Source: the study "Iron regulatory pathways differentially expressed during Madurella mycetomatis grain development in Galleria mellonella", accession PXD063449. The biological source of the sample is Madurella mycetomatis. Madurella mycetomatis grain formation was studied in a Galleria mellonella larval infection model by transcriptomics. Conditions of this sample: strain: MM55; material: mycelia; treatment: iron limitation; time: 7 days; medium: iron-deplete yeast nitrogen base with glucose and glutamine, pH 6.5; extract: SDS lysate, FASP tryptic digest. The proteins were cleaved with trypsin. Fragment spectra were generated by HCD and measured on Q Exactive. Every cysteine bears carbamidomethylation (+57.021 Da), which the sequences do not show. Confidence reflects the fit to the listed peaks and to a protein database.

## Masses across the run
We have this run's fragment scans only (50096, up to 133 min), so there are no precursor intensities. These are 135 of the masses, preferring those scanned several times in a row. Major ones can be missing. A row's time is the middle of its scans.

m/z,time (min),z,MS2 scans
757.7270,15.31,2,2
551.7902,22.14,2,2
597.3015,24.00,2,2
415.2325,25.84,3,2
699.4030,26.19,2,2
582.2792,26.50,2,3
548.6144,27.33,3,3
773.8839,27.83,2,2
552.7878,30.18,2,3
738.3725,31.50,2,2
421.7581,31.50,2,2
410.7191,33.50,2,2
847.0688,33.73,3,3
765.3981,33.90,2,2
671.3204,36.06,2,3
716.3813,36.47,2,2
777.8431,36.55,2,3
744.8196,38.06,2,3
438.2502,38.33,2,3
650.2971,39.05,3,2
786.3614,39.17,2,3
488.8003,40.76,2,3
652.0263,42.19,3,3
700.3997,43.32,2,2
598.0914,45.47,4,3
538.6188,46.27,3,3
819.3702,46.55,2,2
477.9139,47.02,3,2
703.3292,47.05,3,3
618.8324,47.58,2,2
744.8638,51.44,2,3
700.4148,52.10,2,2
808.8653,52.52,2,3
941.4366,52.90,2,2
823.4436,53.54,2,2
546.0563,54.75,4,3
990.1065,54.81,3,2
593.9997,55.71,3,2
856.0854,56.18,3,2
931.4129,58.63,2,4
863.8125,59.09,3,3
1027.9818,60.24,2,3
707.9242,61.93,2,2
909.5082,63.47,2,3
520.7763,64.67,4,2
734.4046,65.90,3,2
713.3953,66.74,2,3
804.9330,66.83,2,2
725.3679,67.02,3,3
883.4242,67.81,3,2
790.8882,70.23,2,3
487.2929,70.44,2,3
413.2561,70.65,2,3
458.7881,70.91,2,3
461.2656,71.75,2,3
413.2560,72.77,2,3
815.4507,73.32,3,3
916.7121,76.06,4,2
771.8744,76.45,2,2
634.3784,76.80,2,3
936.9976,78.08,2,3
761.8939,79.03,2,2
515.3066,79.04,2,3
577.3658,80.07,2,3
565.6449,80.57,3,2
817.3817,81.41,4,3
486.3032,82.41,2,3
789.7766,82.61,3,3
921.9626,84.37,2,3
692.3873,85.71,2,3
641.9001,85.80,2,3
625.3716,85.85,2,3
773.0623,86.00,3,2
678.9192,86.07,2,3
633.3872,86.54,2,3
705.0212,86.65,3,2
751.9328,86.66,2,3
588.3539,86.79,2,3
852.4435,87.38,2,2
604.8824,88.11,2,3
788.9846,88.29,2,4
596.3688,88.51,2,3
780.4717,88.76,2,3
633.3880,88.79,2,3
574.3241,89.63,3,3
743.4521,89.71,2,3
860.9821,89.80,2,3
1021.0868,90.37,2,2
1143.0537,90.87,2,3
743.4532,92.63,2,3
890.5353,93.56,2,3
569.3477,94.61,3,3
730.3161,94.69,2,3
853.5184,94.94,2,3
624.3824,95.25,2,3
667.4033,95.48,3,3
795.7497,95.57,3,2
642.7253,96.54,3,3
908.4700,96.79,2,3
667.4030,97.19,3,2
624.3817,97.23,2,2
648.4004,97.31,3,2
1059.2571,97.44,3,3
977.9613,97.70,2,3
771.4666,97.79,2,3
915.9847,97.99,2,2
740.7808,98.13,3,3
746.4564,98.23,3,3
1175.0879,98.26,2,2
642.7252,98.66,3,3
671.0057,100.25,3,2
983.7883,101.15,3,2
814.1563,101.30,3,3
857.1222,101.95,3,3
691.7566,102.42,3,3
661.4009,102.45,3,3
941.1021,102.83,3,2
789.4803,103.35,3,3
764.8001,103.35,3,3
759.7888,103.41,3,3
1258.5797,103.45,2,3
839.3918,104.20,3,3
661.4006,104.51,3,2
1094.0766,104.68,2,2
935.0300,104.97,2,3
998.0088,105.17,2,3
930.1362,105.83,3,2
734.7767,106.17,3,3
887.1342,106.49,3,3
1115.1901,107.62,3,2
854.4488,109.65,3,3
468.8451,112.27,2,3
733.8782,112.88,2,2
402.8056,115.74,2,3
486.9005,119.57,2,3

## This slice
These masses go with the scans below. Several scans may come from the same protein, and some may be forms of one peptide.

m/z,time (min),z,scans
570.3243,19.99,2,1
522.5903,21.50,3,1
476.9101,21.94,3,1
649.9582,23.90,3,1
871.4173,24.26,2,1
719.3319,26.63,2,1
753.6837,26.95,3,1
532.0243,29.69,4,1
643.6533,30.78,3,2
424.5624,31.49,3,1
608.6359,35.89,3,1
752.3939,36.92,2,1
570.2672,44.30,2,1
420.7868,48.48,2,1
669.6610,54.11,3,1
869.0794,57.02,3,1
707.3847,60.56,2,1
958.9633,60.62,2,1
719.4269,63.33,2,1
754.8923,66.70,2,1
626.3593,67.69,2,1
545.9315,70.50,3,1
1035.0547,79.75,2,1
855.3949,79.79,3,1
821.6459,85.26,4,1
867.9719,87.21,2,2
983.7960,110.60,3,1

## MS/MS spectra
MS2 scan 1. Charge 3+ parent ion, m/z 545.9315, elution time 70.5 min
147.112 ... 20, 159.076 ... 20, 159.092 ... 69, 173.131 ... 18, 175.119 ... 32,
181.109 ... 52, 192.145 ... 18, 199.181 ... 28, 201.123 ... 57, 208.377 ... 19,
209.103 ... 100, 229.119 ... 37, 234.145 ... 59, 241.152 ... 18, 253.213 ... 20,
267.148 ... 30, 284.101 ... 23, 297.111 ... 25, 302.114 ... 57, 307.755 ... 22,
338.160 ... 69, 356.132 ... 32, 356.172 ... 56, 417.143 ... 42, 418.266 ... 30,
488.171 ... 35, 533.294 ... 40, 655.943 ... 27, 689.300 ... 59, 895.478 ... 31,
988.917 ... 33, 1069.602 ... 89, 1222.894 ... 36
Suggested sequence: HAFFADIDWDALSK
Conf.: 0.99
Next best: none close
Annotation: y1 147.112; immonium W 159.092; a2 181.109; y4-17(2+) 201.123; b2 209.103; int DI 229.119; y2 234.145; y5(2+) 267.148; int DW 302.114; b3-18 338.160; b3 356.172; int DWD 417.143; y4 418.266; y5 533.294; b6 689.300

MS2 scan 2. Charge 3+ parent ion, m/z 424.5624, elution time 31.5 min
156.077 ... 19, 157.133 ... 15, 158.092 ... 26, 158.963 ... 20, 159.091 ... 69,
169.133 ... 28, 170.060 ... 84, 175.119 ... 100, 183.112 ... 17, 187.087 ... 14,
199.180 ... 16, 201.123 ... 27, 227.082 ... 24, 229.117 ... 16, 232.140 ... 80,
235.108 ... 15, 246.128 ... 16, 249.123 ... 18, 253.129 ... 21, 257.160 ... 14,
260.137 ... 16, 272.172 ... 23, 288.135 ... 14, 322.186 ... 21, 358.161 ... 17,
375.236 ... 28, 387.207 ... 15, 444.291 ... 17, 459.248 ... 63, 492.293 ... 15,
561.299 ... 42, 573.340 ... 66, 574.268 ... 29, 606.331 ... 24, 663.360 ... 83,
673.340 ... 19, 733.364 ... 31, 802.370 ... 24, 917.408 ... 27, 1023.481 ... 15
Suggested sequence: KLLDEVDHFR
Conf.: 0.99
Next best: none close
Annotation: y1-17 158.092; b3-18(2+) 169.133; y1 175.119; y2 322.186; int LDE 358.161; y3 459.248; y4 574.268; y5 673.340; y6 802.370; y7 917.408

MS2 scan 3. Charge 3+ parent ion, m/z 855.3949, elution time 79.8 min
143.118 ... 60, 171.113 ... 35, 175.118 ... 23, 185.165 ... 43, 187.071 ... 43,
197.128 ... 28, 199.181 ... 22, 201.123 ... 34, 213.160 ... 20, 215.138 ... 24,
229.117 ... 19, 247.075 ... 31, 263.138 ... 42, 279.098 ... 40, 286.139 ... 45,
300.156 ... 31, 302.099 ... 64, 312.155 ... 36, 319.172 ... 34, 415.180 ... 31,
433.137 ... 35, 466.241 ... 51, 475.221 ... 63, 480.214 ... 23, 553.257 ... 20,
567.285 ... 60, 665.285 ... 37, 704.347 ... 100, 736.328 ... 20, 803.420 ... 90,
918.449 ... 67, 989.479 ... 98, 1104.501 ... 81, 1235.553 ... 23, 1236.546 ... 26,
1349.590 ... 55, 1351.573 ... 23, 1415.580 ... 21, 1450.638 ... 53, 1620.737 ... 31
Suggested sequence: GLMDGEIVEGLTNMDADVHTFGSR
Conf.: 0.98
Next best: none close
Annotation: a2 143.118; b2 171.113; y1 175.118; int IV-28 185.165; int GE 187.071; int LT-18 197.128; int VE-28 201.123; int IV 213.160; int LT 215.138; int VE 229.117; int MD 247.075; int VEG 286.139; int GEI 300.156; int DGE 302.099; y3 319.172; int DGEI 415.180; int MDGE 433.137; y4 466.241; y5 567.285; y6 704.347; y7 803.420; y8 918.449; y9 989.479; y10 1104.501; y11 1235.553; y11 isotope 1236.546; y12 1349.590; y13 1450.638; y15 1620.737

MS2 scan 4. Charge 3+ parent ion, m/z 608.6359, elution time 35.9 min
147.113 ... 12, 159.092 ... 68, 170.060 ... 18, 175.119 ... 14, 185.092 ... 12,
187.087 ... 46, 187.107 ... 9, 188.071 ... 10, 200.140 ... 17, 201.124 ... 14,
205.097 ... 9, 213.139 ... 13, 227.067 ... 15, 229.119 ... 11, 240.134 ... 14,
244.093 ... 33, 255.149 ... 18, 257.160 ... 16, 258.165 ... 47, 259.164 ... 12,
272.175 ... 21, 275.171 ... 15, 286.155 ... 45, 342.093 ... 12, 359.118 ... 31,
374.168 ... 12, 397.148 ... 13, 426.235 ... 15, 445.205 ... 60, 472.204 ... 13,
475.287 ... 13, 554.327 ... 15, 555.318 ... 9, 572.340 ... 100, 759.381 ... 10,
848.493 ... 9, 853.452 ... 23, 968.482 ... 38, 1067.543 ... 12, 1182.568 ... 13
Suggested sequence: VWLDQDVDGSHPSIQK
Conf.: 0.99
Next best: none close
Annotation: y1 147.113; immonium W 159.092; int PS 185.092; int SI 201.124; int LD 229.119; int DQ 244.093; y2-18 257.160; y2 275.171; b2 286.155; int DQD 359.118; int DGSH 397.148; int PSIQ 426.235; int LDQD 472.204; y4 475.287; y5-18 554.327; y5-17 555.318; y5 572.340; y8 853.452; y9 968.482; y10 1067.543; y11 1182.568

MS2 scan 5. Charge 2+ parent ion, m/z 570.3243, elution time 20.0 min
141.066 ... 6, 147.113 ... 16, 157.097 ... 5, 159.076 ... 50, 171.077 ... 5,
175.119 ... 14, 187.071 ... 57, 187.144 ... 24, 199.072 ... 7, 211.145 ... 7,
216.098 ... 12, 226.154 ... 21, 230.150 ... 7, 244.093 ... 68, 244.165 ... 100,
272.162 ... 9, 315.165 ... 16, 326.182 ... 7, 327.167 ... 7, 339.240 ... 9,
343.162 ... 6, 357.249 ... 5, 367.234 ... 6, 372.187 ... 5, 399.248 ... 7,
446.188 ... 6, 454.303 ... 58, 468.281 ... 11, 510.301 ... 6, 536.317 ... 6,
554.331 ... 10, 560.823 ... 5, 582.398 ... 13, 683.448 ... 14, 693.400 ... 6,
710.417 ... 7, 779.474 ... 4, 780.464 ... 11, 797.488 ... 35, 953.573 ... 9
Suggested sequence: DAGVNTKPLPK
Conf.: 0.99
Next best: none close
Annotation: y1 147.113; int GV 157.097; a2 159.076; b2 187.071; int PL 211.145; a3 216.098; y2-18 226.154; int TK 230.150; b3 244.093; y2 244.165; a4 315.165; y3-18 339.240; b4 343.162; y3 357.249; int GVNT 372.187; y7(2+) 399.248; y4 454.303; y5 582.398; y6 683.448; y7-18 779.474; y7-17 780.464; y7 797.488; y9 953.573

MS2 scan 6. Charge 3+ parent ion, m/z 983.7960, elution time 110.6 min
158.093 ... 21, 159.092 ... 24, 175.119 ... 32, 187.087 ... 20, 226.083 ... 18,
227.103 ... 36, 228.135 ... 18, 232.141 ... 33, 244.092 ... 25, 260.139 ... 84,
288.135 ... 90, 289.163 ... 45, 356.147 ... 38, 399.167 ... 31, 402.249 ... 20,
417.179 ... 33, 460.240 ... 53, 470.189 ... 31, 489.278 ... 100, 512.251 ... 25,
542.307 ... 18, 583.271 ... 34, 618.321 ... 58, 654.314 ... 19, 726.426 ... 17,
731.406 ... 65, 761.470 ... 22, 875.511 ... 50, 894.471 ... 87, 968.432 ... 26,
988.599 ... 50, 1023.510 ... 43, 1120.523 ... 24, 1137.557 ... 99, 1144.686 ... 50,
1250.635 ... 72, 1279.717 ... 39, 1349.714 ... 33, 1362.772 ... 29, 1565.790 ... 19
Suggested sequence: TWEPEENLAENASEVLNEYLESIGGR
Conf.: 0.99
Next best: none close
Annotation: y1-17 158.093; immonium W 159.092; y1 175.119; int EN-18 226.083; int EP 227.103; int NL 228.135; y2 232.141; int EN 244.092; a2 260.139; b2 288.135; y3 289.163; int EPE 356.147; b3-18 399.167; y4 402.249; b3 417.179; int PEEN 470.189; y5 489.278; y9(2+) 512.251; int PEENL 583.271; y6 618.321; int PEENLA 654.314; y7 731.406; y8 894.471; y9 1023.510; y10-17 1120.523; y10 1137.557; y11 1250.635; y12 1349.714; y14 1565.790

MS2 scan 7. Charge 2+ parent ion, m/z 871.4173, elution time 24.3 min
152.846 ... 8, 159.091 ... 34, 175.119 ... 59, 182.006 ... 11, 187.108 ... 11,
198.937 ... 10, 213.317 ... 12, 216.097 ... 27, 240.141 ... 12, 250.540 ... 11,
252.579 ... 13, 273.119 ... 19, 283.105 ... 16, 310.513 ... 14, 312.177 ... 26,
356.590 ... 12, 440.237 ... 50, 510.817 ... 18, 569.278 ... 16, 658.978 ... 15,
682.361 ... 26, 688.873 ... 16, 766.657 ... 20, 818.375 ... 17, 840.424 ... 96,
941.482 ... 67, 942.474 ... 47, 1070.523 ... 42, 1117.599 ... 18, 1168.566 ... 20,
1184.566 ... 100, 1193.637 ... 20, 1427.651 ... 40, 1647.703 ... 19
Suggested sequence: VSQGWNETGTLEQHR
Conf.: 0.99
Next best: none close
Annotation: immonium W 159.091; y1 175.119; b2 187.108; int SQ 216.097; int SQG 273.119; y2 312.177; y3 440.237; y4 569.278; y5 682.361; y7 840.424; y8 941.482; y9 1070.523; y10 1184.566; y12 1427.651

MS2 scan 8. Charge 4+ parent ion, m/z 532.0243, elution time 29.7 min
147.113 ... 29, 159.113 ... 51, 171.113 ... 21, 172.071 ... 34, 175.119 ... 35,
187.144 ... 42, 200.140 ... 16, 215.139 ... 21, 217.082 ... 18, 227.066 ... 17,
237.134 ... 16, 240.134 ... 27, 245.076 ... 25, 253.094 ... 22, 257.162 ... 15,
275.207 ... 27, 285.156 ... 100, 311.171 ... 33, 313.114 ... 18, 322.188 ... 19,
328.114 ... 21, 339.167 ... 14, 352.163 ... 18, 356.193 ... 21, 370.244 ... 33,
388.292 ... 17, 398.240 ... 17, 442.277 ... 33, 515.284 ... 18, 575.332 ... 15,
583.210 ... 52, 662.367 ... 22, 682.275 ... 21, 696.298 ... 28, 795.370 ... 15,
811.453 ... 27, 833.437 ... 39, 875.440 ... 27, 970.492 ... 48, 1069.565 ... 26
Suggested sequence: IGNLAEDETIVHDQSDIKK
Conf.: 0.99
Next best: none close
Annotation: y1 147.113; b2 171.113; a3 257.162; y2 275.207; b3 285.156; int VHD 352.163; int GNLA 356.193; a4 370.244; y3 388.292; b4 398.240; y7 833.437; y8 970.492; y9 1069.565

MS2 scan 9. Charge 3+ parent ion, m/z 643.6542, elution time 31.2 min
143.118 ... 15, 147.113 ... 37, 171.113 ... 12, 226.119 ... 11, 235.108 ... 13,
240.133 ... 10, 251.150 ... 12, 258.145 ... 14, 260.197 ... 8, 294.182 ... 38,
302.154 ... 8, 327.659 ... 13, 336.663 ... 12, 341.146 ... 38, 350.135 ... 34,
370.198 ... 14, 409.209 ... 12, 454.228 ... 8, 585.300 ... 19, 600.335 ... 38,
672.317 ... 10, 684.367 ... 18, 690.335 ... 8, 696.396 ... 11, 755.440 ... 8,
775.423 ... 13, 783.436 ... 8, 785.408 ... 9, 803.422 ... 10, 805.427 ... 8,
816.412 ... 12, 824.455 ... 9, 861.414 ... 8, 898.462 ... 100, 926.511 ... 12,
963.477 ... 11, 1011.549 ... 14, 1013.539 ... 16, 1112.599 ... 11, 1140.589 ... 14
Suggested sequence: HLHNTSLYFSEPQDLK
Conf.: 0.99
Next best: none close
Annotation: y1 147.113; b2 251.150; y2 260.197; b5(2+) 302.154; b6-18(2+) 336.663; int PQD 341.146; b3-18 370.198; int PQDL 454.228; y5 600.335; b6-18 672.317; b6 690.335; a7 775.423; b7-18 785.408; b7 803.422; y7 816.412; y8 963.477

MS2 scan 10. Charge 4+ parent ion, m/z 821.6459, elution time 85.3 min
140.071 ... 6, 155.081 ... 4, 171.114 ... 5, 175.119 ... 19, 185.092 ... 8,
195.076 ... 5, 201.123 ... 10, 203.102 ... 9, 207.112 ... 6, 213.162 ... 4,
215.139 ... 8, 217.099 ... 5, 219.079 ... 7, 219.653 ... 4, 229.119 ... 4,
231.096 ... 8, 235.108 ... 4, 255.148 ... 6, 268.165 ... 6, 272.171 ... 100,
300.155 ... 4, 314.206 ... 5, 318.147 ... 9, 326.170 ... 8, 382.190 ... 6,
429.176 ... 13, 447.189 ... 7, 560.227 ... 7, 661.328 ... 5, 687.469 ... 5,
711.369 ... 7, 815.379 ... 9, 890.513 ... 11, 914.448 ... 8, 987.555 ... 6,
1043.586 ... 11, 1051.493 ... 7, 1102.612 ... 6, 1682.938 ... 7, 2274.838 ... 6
Suggested sequence: ETFSMVALDYADKEQLELFHVWQNDPR as its M+2 isotope
Conf.: 0.60
Next best: none close
Annotation: int VA 171.114; y1 175.119; int LD-28 201.123; a2 203.102; int FS-28 207.112; int FS-18 217.099; int SM 219.079; int LD 229.119; b2 231.096; int FS 235.108; y2-17 255.148; y2 272.171; int ALD 300.155; int SMV 318.147; b4-18 447.189; y6 815.379; y7 914.448

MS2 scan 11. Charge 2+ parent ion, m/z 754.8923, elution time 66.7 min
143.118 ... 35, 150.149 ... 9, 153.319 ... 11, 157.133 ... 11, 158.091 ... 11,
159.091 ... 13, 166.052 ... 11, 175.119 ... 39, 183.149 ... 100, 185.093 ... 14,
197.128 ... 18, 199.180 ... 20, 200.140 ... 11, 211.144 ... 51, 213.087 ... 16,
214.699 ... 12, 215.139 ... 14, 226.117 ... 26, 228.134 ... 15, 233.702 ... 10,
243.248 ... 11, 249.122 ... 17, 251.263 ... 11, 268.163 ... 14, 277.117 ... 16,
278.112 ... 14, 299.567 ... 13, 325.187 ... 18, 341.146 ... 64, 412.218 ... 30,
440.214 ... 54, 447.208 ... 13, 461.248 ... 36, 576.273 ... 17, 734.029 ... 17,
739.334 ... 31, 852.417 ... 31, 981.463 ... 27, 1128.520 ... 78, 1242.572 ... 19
Suggested sequence: AVPLFELYDNTAR
Conf.: 0.99
Next best: none close
Annotation: a2 143.118; y1-17 158.091; y1 175.119; b3 268.163; y4 461.248; y5 576.273; y6 739.334; y7 852.417; y8 981.463; y9 1128.520

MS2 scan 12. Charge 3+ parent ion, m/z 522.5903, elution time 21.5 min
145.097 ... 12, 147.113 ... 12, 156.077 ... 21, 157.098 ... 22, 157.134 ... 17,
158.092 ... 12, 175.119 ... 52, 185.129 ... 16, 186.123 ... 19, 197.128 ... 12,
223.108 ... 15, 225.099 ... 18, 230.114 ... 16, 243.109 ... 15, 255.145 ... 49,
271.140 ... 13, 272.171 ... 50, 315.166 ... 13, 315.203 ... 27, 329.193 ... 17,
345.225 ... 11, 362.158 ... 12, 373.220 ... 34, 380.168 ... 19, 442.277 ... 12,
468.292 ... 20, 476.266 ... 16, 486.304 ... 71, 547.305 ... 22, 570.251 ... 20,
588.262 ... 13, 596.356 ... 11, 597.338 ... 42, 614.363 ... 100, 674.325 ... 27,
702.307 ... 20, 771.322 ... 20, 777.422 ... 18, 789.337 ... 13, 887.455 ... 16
Suggested sequence: KADDGTNSYQLTPR
Conf.: 0.99
Next best: none close
Annotation: y1-17 158.092; y1 175.119; y2-17 255.145; y2 272.171; b3 315.166; y3 373.220; y4-18 468.292; y4 486.304; b6-18 570.251; b6 588.262; y5-18 596.356; y5-17 597.338; y5 614.363; b7 702.307; b8-18 771.322; y6 777.422; b8 789.337

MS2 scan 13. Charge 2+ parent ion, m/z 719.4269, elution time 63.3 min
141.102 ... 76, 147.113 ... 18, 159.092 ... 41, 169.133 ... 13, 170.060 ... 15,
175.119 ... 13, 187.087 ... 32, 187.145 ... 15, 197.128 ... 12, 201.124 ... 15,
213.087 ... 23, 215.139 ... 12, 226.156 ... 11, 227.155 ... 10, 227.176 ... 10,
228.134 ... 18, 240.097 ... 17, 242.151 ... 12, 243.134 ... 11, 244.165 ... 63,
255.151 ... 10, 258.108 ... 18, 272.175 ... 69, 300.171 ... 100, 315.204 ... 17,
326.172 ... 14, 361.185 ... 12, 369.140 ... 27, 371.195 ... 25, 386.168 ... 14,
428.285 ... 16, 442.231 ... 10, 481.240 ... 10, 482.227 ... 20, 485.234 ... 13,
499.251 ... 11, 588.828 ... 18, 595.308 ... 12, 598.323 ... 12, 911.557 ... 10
Suggested sequence: LWVQQEIILAPK
Conf.: 0.98
Next best: none close
Annotation: y1 147.113; immonium W 159.092; y2-18 226.156; y2 244.165; a2 272.175; b2 300.171; y3 315.204; int QEI 371.195; int QQE 386.168; y4 428.285; int VQQE 485.234; int QQEI 499.251; y8 911.557

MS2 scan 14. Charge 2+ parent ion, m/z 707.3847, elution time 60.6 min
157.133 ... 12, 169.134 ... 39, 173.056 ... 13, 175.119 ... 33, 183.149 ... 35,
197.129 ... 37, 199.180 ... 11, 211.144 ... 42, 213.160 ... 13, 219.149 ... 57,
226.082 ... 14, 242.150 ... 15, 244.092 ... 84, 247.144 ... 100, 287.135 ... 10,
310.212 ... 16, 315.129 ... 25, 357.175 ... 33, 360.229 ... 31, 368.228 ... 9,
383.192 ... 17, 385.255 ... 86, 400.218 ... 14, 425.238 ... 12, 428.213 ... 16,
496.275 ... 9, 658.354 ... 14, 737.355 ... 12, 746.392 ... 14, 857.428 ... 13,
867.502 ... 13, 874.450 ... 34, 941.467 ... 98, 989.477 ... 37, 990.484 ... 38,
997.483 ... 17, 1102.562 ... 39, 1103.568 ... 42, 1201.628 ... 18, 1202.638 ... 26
Suggested sequence: FVLLPGEASDPIR
Conf.: 0.90
Next best: none close
Annotation: y1 175.119; a2 219.149; b2 247.144; b3 360.229; y3-17 368.228; y3 385.255; y6 658.354; y9 941.467

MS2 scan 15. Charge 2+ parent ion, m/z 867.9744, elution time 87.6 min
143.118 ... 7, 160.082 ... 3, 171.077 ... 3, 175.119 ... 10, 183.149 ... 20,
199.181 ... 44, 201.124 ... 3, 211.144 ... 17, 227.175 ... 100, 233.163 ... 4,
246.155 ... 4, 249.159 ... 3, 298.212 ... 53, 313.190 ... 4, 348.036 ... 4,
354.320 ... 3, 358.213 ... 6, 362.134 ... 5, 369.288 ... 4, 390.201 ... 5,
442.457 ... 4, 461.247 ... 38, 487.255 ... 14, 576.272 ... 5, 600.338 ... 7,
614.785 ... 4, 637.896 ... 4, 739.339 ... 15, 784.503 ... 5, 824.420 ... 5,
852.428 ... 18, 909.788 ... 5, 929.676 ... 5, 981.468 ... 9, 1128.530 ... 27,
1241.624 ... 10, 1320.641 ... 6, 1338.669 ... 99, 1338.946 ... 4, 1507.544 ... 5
Against scan 11, the neutral mass is about 226.16 Da heavier. Shared peaks include scan 11's y1, y4, y5, y6, y7, y8 and y9.
Suggested sequence: LLAVPLFELYDNTAR
Conf.: 0.99
Next best: none close
Annotation: y1 175.119; int PL-28 183.149; a2 199.181; int PL 211.144; b2 227.175; y2 246.155; b3 298.212; int PLF 358.213; int LFE 390.201; y4 461.247; int PLFE 487.255; y5 576.272; int PLFEL 600.338; y6 739.339; y7 852.428; y8 981.468; y9 1128.530; y10 1241.624; y11-18 1320.641; y11 1338.669

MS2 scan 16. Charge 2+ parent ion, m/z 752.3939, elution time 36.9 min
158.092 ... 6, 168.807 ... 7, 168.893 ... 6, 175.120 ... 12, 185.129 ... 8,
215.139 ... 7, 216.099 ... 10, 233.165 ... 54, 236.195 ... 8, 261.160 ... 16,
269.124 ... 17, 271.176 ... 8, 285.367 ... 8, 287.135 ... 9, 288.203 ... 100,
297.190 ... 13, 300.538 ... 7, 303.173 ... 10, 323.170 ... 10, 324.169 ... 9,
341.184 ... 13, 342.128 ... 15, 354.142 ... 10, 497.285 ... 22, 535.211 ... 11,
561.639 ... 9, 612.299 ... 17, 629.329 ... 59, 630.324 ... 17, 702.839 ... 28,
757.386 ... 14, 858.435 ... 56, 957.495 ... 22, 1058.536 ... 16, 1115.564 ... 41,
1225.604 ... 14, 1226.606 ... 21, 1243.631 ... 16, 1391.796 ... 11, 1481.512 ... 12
Suggested sequence: FIQGTVTQPEDLR
Conf.: 0.99
Next best: none close
Annotation: y1-17 158.092; y1 175.120; a2 233.165; b2 261.160; int QGT-18 269.124; y2-17 271.176; int QGT 287.135; y2 288.203; int PED 342.128; y5-17 612.299; y5 629.329; y6 757.386; y7 858.435; y8 957.495; y9 1058.536; y10 1115.564; y11-18 1225.604; y11-17 1226.606; y11 1243.631

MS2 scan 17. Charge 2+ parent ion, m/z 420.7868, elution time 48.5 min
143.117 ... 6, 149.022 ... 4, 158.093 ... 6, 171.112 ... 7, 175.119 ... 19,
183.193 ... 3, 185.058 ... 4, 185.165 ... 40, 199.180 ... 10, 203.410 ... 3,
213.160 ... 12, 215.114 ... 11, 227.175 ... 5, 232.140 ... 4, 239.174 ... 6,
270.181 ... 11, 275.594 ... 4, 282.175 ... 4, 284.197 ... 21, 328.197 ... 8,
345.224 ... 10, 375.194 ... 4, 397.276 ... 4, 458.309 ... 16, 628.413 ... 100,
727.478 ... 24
Suggested sequence: IVGLLIGR
Conf.: 0.50
Next best: LVGLIIGR - 0.50
The sequence fits with Ile and with Leu.
Annotation (best match): int GL-28 143.117; y1-17 158.093; int GL 171.112; y1 175.119; a2 185.165; int LL-28 199.180; b2 213.160; y2-17 215.114; int LL 227.175; y2 232.140; b3 270.181; int GLL 284.197; y3-17 328.197; y3 345.224; y4 458.309; y6 628.413; y7 727.478

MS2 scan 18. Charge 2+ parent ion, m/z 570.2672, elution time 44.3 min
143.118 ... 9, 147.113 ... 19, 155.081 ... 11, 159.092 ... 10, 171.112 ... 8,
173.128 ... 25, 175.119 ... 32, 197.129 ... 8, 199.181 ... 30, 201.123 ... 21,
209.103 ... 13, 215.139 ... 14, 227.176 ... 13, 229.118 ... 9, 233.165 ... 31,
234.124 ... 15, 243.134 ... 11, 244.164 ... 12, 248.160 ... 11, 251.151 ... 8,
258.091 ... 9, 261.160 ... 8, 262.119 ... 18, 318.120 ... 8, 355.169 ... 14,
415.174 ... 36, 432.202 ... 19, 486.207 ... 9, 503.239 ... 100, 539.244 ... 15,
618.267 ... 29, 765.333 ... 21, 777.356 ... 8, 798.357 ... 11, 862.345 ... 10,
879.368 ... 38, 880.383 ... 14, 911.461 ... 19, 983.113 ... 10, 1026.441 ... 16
Suggested sequence: IFNFDAPCR
Conf.: 0.99
Next best: none close
Annotation: y1 175.119; a2 233.165; int FN-28 234.124; int PC 258.091; b2 261.160; int FN 262.119; y2-17 318.120; y3-17 415.174; y3 432.202; y4-17 486.207; y4 503.239; y5 618.267; y6 765.333; y7-17 862.345; y7 879.368; y8 1026.441

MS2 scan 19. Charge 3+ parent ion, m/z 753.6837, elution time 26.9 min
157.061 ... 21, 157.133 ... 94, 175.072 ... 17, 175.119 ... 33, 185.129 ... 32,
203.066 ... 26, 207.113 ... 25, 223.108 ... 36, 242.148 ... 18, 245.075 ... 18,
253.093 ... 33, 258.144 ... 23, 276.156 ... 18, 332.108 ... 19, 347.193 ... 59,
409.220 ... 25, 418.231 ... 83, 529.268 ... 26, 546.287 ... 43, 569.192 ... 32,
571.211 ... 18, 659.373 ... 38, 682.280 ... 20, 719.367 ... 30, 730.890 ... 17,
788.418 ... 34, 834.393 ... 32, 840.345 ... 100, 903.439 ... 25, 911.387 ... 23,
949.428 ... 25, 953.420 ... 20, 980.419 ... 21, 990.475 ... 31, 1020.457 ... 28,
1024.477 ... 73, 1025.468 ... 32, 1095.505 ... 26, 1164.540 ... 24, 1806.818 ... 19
Suggested sequence: ALGTLHDSNDASSSDELQAAEK
Conf.: 0.99
Next best: none close
Annotation: int SS-18 157.061; a2 157.133; int SS 175.072; b2 185.129; int DS 203.066; b3 242.148; int HD 253.093; y2-18 258.144; y2 276.156; int SDE 332.108; y3 347.193; int GTLH 409.220; y4 418.231; y5-17 529.268; y5 546.287; y6 659.373; y7 788.418; y8 903.439; y9 990.475; b10 1024.477; b11 1095.505; y11 1164.540

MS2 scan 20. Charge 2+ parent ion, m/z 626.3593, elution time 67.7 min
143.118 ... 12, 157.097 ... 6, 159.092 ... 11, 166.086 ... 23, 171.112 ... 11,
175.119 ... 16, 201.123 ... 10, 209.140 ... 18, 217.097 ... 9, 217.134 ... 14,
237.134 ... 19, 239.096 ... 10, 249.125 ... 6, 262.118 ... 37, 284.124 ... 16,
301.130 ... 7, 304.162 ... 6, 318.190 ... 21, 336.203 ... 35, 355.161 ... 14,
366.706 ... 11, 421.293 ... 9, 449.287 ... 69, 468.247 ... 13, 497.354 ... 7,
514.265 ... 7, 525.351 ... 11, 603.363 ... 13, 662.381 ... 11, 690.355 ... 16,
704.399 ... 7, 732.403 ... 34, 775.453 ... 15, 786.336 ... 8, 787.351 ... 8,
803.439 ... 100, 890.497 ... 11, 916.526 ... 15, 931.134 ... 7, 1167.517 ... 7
Suggested sequence: HVVIPGEAIVAF
Conf.: 0.99
Next best: none close
Annotation: int VA-28 143.118; y1 166.086; int VA 171.112; a2 209.140; b2 237.134; int PGE 284.124; b3-18 318.190; b3 336.203; int PGEA 355.161; b7(2+) 366.706; a4 421.293; b4 449.287; int PGEAI 468.247; b6 603.363; b7 732.403; b8 803.439; b9 916.526

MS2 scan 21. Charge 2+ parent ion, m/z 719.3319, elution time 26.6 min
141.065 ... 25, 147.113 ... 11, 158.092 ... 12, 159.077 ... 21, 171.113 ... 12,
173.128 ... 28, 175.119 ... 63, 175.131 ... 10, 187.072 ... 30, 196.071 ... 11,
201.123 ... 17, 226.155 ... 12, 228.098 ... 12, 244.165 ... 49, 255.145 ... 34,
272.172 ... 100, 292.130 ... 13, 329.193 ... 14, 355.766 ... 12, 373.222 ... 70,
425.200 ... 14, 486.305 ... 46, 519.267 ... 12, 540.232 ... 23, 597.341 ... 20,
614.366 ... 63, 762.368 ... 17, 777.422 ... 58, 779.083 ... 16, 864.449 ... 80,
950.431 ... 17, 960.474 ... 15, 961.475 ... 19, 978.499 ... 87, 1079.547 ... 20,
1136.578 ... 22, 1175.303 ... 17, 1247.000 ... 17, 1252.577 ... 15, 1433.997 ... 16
Relative to scan 12, this peptide measures about 128.10 Da lighter. Shared peaks include scan 12's y1, y2, y3, y4, y5 and y6. Moved by the same mass: scan 12's b3 to 187.072 (b2 here).
Suggested sequence: ADDGTNSYQLTPR
Conf.: 0.99
Next best: none close
Annotation: y1-17 158.092; a2 159.077; y1 175.119; b2 187.072; y2-17 255.145; y2 272.172; int YQ 292.130; y3 373.222; y4 486.305; y5-17 597.341; y5 614.366; y6 777.422; y7 864.449; y8-18 960.474; y8-17 961.475; y8 978.499; y9 1079.547; y10 1136.578

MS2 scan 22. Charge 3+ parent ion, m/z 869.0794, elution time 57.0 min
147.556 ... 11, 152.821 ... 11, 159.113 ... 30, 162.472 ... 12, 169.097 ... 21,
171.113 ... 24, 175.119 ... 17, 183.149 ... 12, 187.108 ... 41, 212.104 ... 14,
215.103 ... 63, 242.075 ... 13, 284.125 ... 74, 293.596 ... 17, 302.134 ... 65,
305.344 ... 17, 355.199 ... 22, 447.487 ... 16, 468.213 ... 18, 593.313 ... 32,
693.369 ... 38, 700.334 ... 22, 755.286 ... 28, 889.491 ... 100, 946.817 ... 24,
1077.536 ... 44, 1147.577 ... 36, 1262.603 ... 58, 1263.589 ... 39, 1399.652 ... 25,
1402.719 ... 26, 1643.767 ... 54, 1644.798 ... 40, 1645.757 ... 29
Suggested sequence: VDSVASATTEPFHDEEPVASVFNR as its M+1 isotope
Conf.: 0.90
Next best: none close
Annotation: int VA 171.113; y1 175.119; a2 187.108; b2 215.103; b3-18 284.125; b3 302.134; int PVAS 355.199; y6 693.369; y12(2+) 700.334; y8 889.491; y10 1147.577; y11 1262.603; y12 1399.652

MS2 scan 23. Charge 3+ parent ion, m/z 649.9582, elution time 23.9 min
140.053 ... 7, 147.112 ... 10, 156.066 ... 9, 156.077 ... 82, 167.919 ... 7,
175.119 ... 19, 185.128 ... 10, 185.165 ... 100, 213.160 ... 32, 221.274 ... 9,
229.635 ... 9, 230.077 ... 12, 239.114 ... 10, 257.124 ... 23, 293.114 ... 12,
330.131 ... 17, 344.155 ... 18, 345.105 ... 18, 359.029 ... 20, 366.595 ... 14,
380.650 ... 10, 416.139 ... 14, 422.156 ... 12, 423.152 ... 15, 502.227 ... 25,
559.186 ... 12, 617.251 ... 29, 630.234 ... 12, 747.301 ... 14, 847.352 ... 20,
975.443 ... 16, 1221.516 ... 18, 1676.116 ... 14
Suggested sequence: VLAGGDDVDMKTEN[Deamidated]GTSTH
Conf.: 0.99
Next best: none close
Annotation: y1 156.077; int LA 185.128; a2 185.165; b2 213.160; int GGD 230.077; y2-18 239.114; y2 257.124; int DDV 330.131; y3 344.155; int GGDD 345.105; y5 502.227; y6 617.251; y8 847.352; y9 975.443; y11 1221.516

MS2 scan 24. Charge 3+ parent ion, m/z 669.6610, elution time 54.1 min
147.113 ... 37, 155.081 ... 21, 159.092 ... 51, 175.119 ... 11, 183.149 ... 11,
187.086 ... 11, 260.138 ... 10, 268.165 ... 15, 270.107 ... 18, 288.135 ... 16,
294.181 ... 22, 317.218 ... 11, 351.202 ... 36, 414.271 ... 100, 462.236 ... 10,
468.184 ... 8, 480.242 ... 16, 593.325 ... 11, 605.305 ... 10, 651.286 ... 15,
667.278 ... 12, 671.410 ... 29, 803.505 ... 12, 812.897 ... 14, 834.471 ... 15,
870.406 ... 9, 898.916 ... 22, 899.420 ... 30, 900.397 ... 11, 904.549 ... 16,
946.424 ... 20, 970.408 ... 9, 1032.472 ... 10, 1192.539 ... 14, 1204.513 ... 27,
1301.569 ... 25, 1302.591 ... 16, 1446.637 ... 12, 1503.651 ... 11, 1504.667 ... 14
Suggested sequence: LPGDYLRPEDEEIEGFK
Conf.: 0.99
Next best: none close
Annotation: y1 147.113; a2 183.149; b3 268.165; int PGD 270.107; y2 294.181; y3 351.202; y4-18 462.236; y4 480.242; y5 593.325; y13(2+) 812.897; y14(2+) 870.406; y15(2+) 898.916; y15(2+) isotope 899.420; y10 1192.539

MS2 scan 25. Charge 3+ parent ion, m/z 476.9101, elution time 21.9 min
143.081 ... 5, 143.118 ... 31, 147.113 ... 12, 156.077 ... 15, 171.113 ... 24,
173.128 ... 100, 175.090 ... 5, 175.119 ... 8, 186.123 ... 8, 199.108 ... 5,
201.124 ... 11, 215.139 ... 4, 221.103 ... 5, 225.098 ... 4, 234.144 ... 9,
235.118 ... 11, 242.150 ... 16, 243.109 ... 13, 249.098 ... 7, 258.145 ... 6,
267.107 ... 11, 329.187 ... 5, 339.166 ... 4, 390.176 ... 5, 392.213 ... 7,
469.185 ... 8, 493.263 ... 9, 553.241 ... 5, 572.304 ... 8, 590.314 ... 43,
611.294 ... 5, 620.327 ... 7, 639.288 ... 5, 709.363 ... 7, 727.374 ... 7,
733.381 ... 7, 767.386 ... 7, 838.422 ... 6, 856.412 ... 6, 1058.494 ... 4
Suggested sequence: TVGLAMEHPTSASK
Conf.: 0.99
Next best: none close
Annotation: int GL-28 143.118; y1 147.113; int GL 171.113; a2 173.128; int PT 199.108; b2 201.124; y2 234.144; int HP 235.118; int GLA 242.150; int EH-18 249.098; b3 258.145; int EH 267.107; y4 392.213; int AMEH 469.185; y5 493.263; y6-18 572.304; y6 590.314; y7-18 709.363; y7 727.374; y8 856.412; y10 1058.494

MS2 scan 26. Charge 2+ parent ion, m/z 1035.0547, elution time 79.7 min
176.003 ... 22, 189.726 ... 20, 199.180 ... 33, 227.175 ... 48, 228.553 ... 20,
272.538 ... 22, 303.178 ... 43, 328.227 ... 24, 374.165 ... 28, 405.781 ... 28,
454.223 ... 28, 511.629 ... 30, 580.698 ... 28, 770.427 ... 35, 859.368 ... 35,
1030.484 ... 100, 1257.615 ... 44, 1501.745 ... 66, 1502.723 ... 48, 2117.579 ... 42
Suggested sequence: IIIIDPFGGIPSSNQVDGAR
Conf.: 0.90
Next best: none close
Annotation: a2 199.180; b2 227.175; y3 303.178; y10 1030.484; y13 1257.615; y15 1501.745

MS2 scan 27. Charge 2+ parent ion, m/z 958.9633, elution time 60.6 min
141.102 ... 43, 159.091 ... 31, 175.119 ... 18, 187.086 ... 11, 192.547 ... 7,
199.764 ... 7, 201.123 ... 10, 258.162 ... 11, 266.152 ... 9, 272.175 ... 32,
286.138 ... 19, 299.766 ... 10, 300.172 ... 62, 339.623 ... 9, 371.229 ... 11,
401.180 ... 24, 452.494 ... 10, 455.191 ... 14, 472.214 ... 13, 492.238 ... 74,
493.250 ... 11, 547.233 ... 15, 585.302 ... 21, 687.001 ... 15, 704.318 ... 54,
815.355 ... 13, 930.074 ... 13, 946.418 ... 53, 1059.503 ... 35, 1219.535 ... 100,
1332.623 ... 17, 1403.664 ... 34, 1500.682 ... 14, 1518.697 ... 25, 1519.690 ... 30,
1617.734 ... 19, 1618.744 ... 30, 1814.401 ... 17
Suggested sequence: IWVDAICINQPDTSER
Conf.: 0.99
Next best: none close
Annotation: immonium W 159.091; y1 175.119; a2 272.175; int VDA 286.138; b2 300.172; int WVD 401.180; int NQPD 455.191; y4 492.238; b5 585.302; y6 704.318; y7-17 815.355; y8 946.418; y9 1059.503; y10 1219.535; y11 1332.623; y12 1403.664; y13-18 1500.682; y13 1518.697; y13 isotope 1519.690; y14 1617.734; y14 isotope 1618.744

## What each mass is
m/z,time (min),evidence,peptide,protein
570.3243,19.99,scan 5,DAGVNTKPLPK,N(6)-hydroxylysine O-acetyltransferase (A0A175W7R5)
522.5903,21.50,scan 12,KADDGTNSYQLTPR,N(6)-hydroxylysine O-acetyltransferase (A0A175W7R5)
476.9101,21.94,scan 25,TVGLAMEHPTSASK,N(6)-hydroxylysine O-acetyltransferase (A0A175W7R5)
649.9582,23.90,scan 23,VLAGGDDVDMKTEN[Deamidated]GTSTH,Cleavage and polyadenylation specificity factor subunit 5 (A0A175W6F3)
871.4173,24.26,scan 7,VSQGWNETGTLEQHR,N(6)-hydroxylysine O-acetyltransferase (A0A175W7R5)
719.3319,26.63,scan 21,ADDGTNSYQLTPR,N(6)-hydroxylysine O-acetyltransferase (A0A175W7R5)
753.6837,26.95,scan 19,ALGTLHDSNDASSSDELQAAEK,"Heterokaryon incompatibility protein 6, OR allele (A0A175VRN8)"
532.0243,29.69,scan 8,IGNLAEDETIVHDQSDIKK,"Heterokaryon incompatibility protein 6, OR allele (A0A175VRN8)"
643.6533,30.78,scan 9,HLHNTSLYFSEPQDLK,N(6)-hydroxylysine O-acetyltransferase (A0A175W7R5)
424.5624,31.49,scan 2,KLLDEVDHFR,ethanolamine kinase (A0A175W5R7)
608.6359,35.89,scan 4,VWLDQDVDGSHPSIQK,"Heterokaryon incompatibility protein 6, OR allele (A0A175VRN8)"
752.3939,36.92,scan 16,FIQGTVTQPEDLR,ethanolamine kinase (A0A175W5R7)
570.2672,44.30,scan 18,IFNFDAPCR,"Heterokaryon incompatibility protein 6, OR allele (A0A175VRN8)"
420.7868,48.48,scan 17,IVGLLIGR (I or L uncertain),"Heterokaryon incompatibility protein 6, OR allele (A0A175VRN8)"
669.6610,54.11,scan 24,LPGDYLRPEDEEIEGFK,Cleavage and polyadenylation specificity factor subunit 5 (A0A175W6F3)
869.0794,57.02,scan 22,VDSVASATTEPFHDEEPVASVFNR as its M+1 isotope,"Heterokaryon incompatibility protein 6, OR allele (A0A175VRN8)"
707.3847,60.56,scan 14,FVLLPGEASDPIR,"Heterokaryon incompatibility protein 6, OR allele (A0A175VRN8)"
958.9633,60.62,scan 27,IWVDAICINQPDTSER,"Heterokaryon incompatibility protein 6, OR allele (A0A175VRN8)"
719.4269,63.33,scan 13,LWVQQEIILAPK,"Heterokaryon incompatibility protein 6, OR allele (A0A175VRN8)"
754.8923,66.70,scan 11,AVPLFELYDNTAR,Cleavage and polyadenylation specificity factor subunit 5 (A0A175W6F3)
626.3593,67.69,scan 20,HVVIPGEAIVAF,"Heterokaryon incompatibility protein 6, OR allele (A0A175VRN8)"
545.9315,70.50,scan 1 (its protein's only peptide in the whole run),HAFFADIDWDALSK,non-specific serine/threonine protein kinase (A0A175W9X9) (rests on one peptide)
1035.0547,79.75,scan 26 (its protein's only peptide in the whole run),IIIIDPFGGIPSSNQVDGAR,"Amino-acid acetyltransferase, mitochondrial (A0A175W6K7) (rests on one peptide)"
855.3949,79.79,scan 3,GLMDGEIVEGLTNMDADVHTFGSR,"Heterokaryon incompatibility protein 6, OR allele (A0A175VRN8)"
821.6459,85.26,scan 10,ETFSMVALDYADKEQLELFHVWQNDPR as its M+2 isotope (uncertain),"N(6)-hydroxylysine O-acetyltransferase (A0A175W7R5), if the peptide is right"
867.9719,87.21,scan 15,LLAVPLFELYDNTAR,Cleavage and polyadenylation specificity factor subunit 5 (A0A175W6F3)
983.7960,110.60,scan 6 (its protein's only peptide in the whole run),TWEPEENLAENASEVLNEYLESIGGR,Chromo domain-containing protein 2 (A0A150ASK6) (rests on one peptide)

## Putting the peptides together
- Scans 2 and 16: 2 peptides of ethanolamine kinase (MMYC01_204363, A0A175W5R7). These scans cover residues 135-147 and 369-378 of its 442 residues.
- Scans 3, 4, 8, 13, 14, 17, 18, 19, 20, 22 and 27: 11 peptides of Heterokaryon incompatibility protein 6, OR allele (MMYC01_202269, A0A175VRN8). These scans cover residues 28-40, 100-115, 134-149, 195-206, 213-224, 231-252, 254-262, 421-444, 451-469, 510-517 and 570-593 of its 603 residues.
- Scans 5, 7, 9, 12, 21 and 25: 6 peptides of N(6)-hydroxylysine O-acetyltransferase (MMYC01_202533, A0A175W7R5). These scans cover residues 36-76, 148-161 and 272-286 of its 361 residues. Scan 10 may belong here too.
- Scans 11, 15, 23 and 24: 4 peptides of Cleavage and polyadenylation specificity factor subunit 5 (MMYC01_204971, A0A175W6F3). These scans cover residues 98-114, 148-162 and 207-225 of its 225 residues.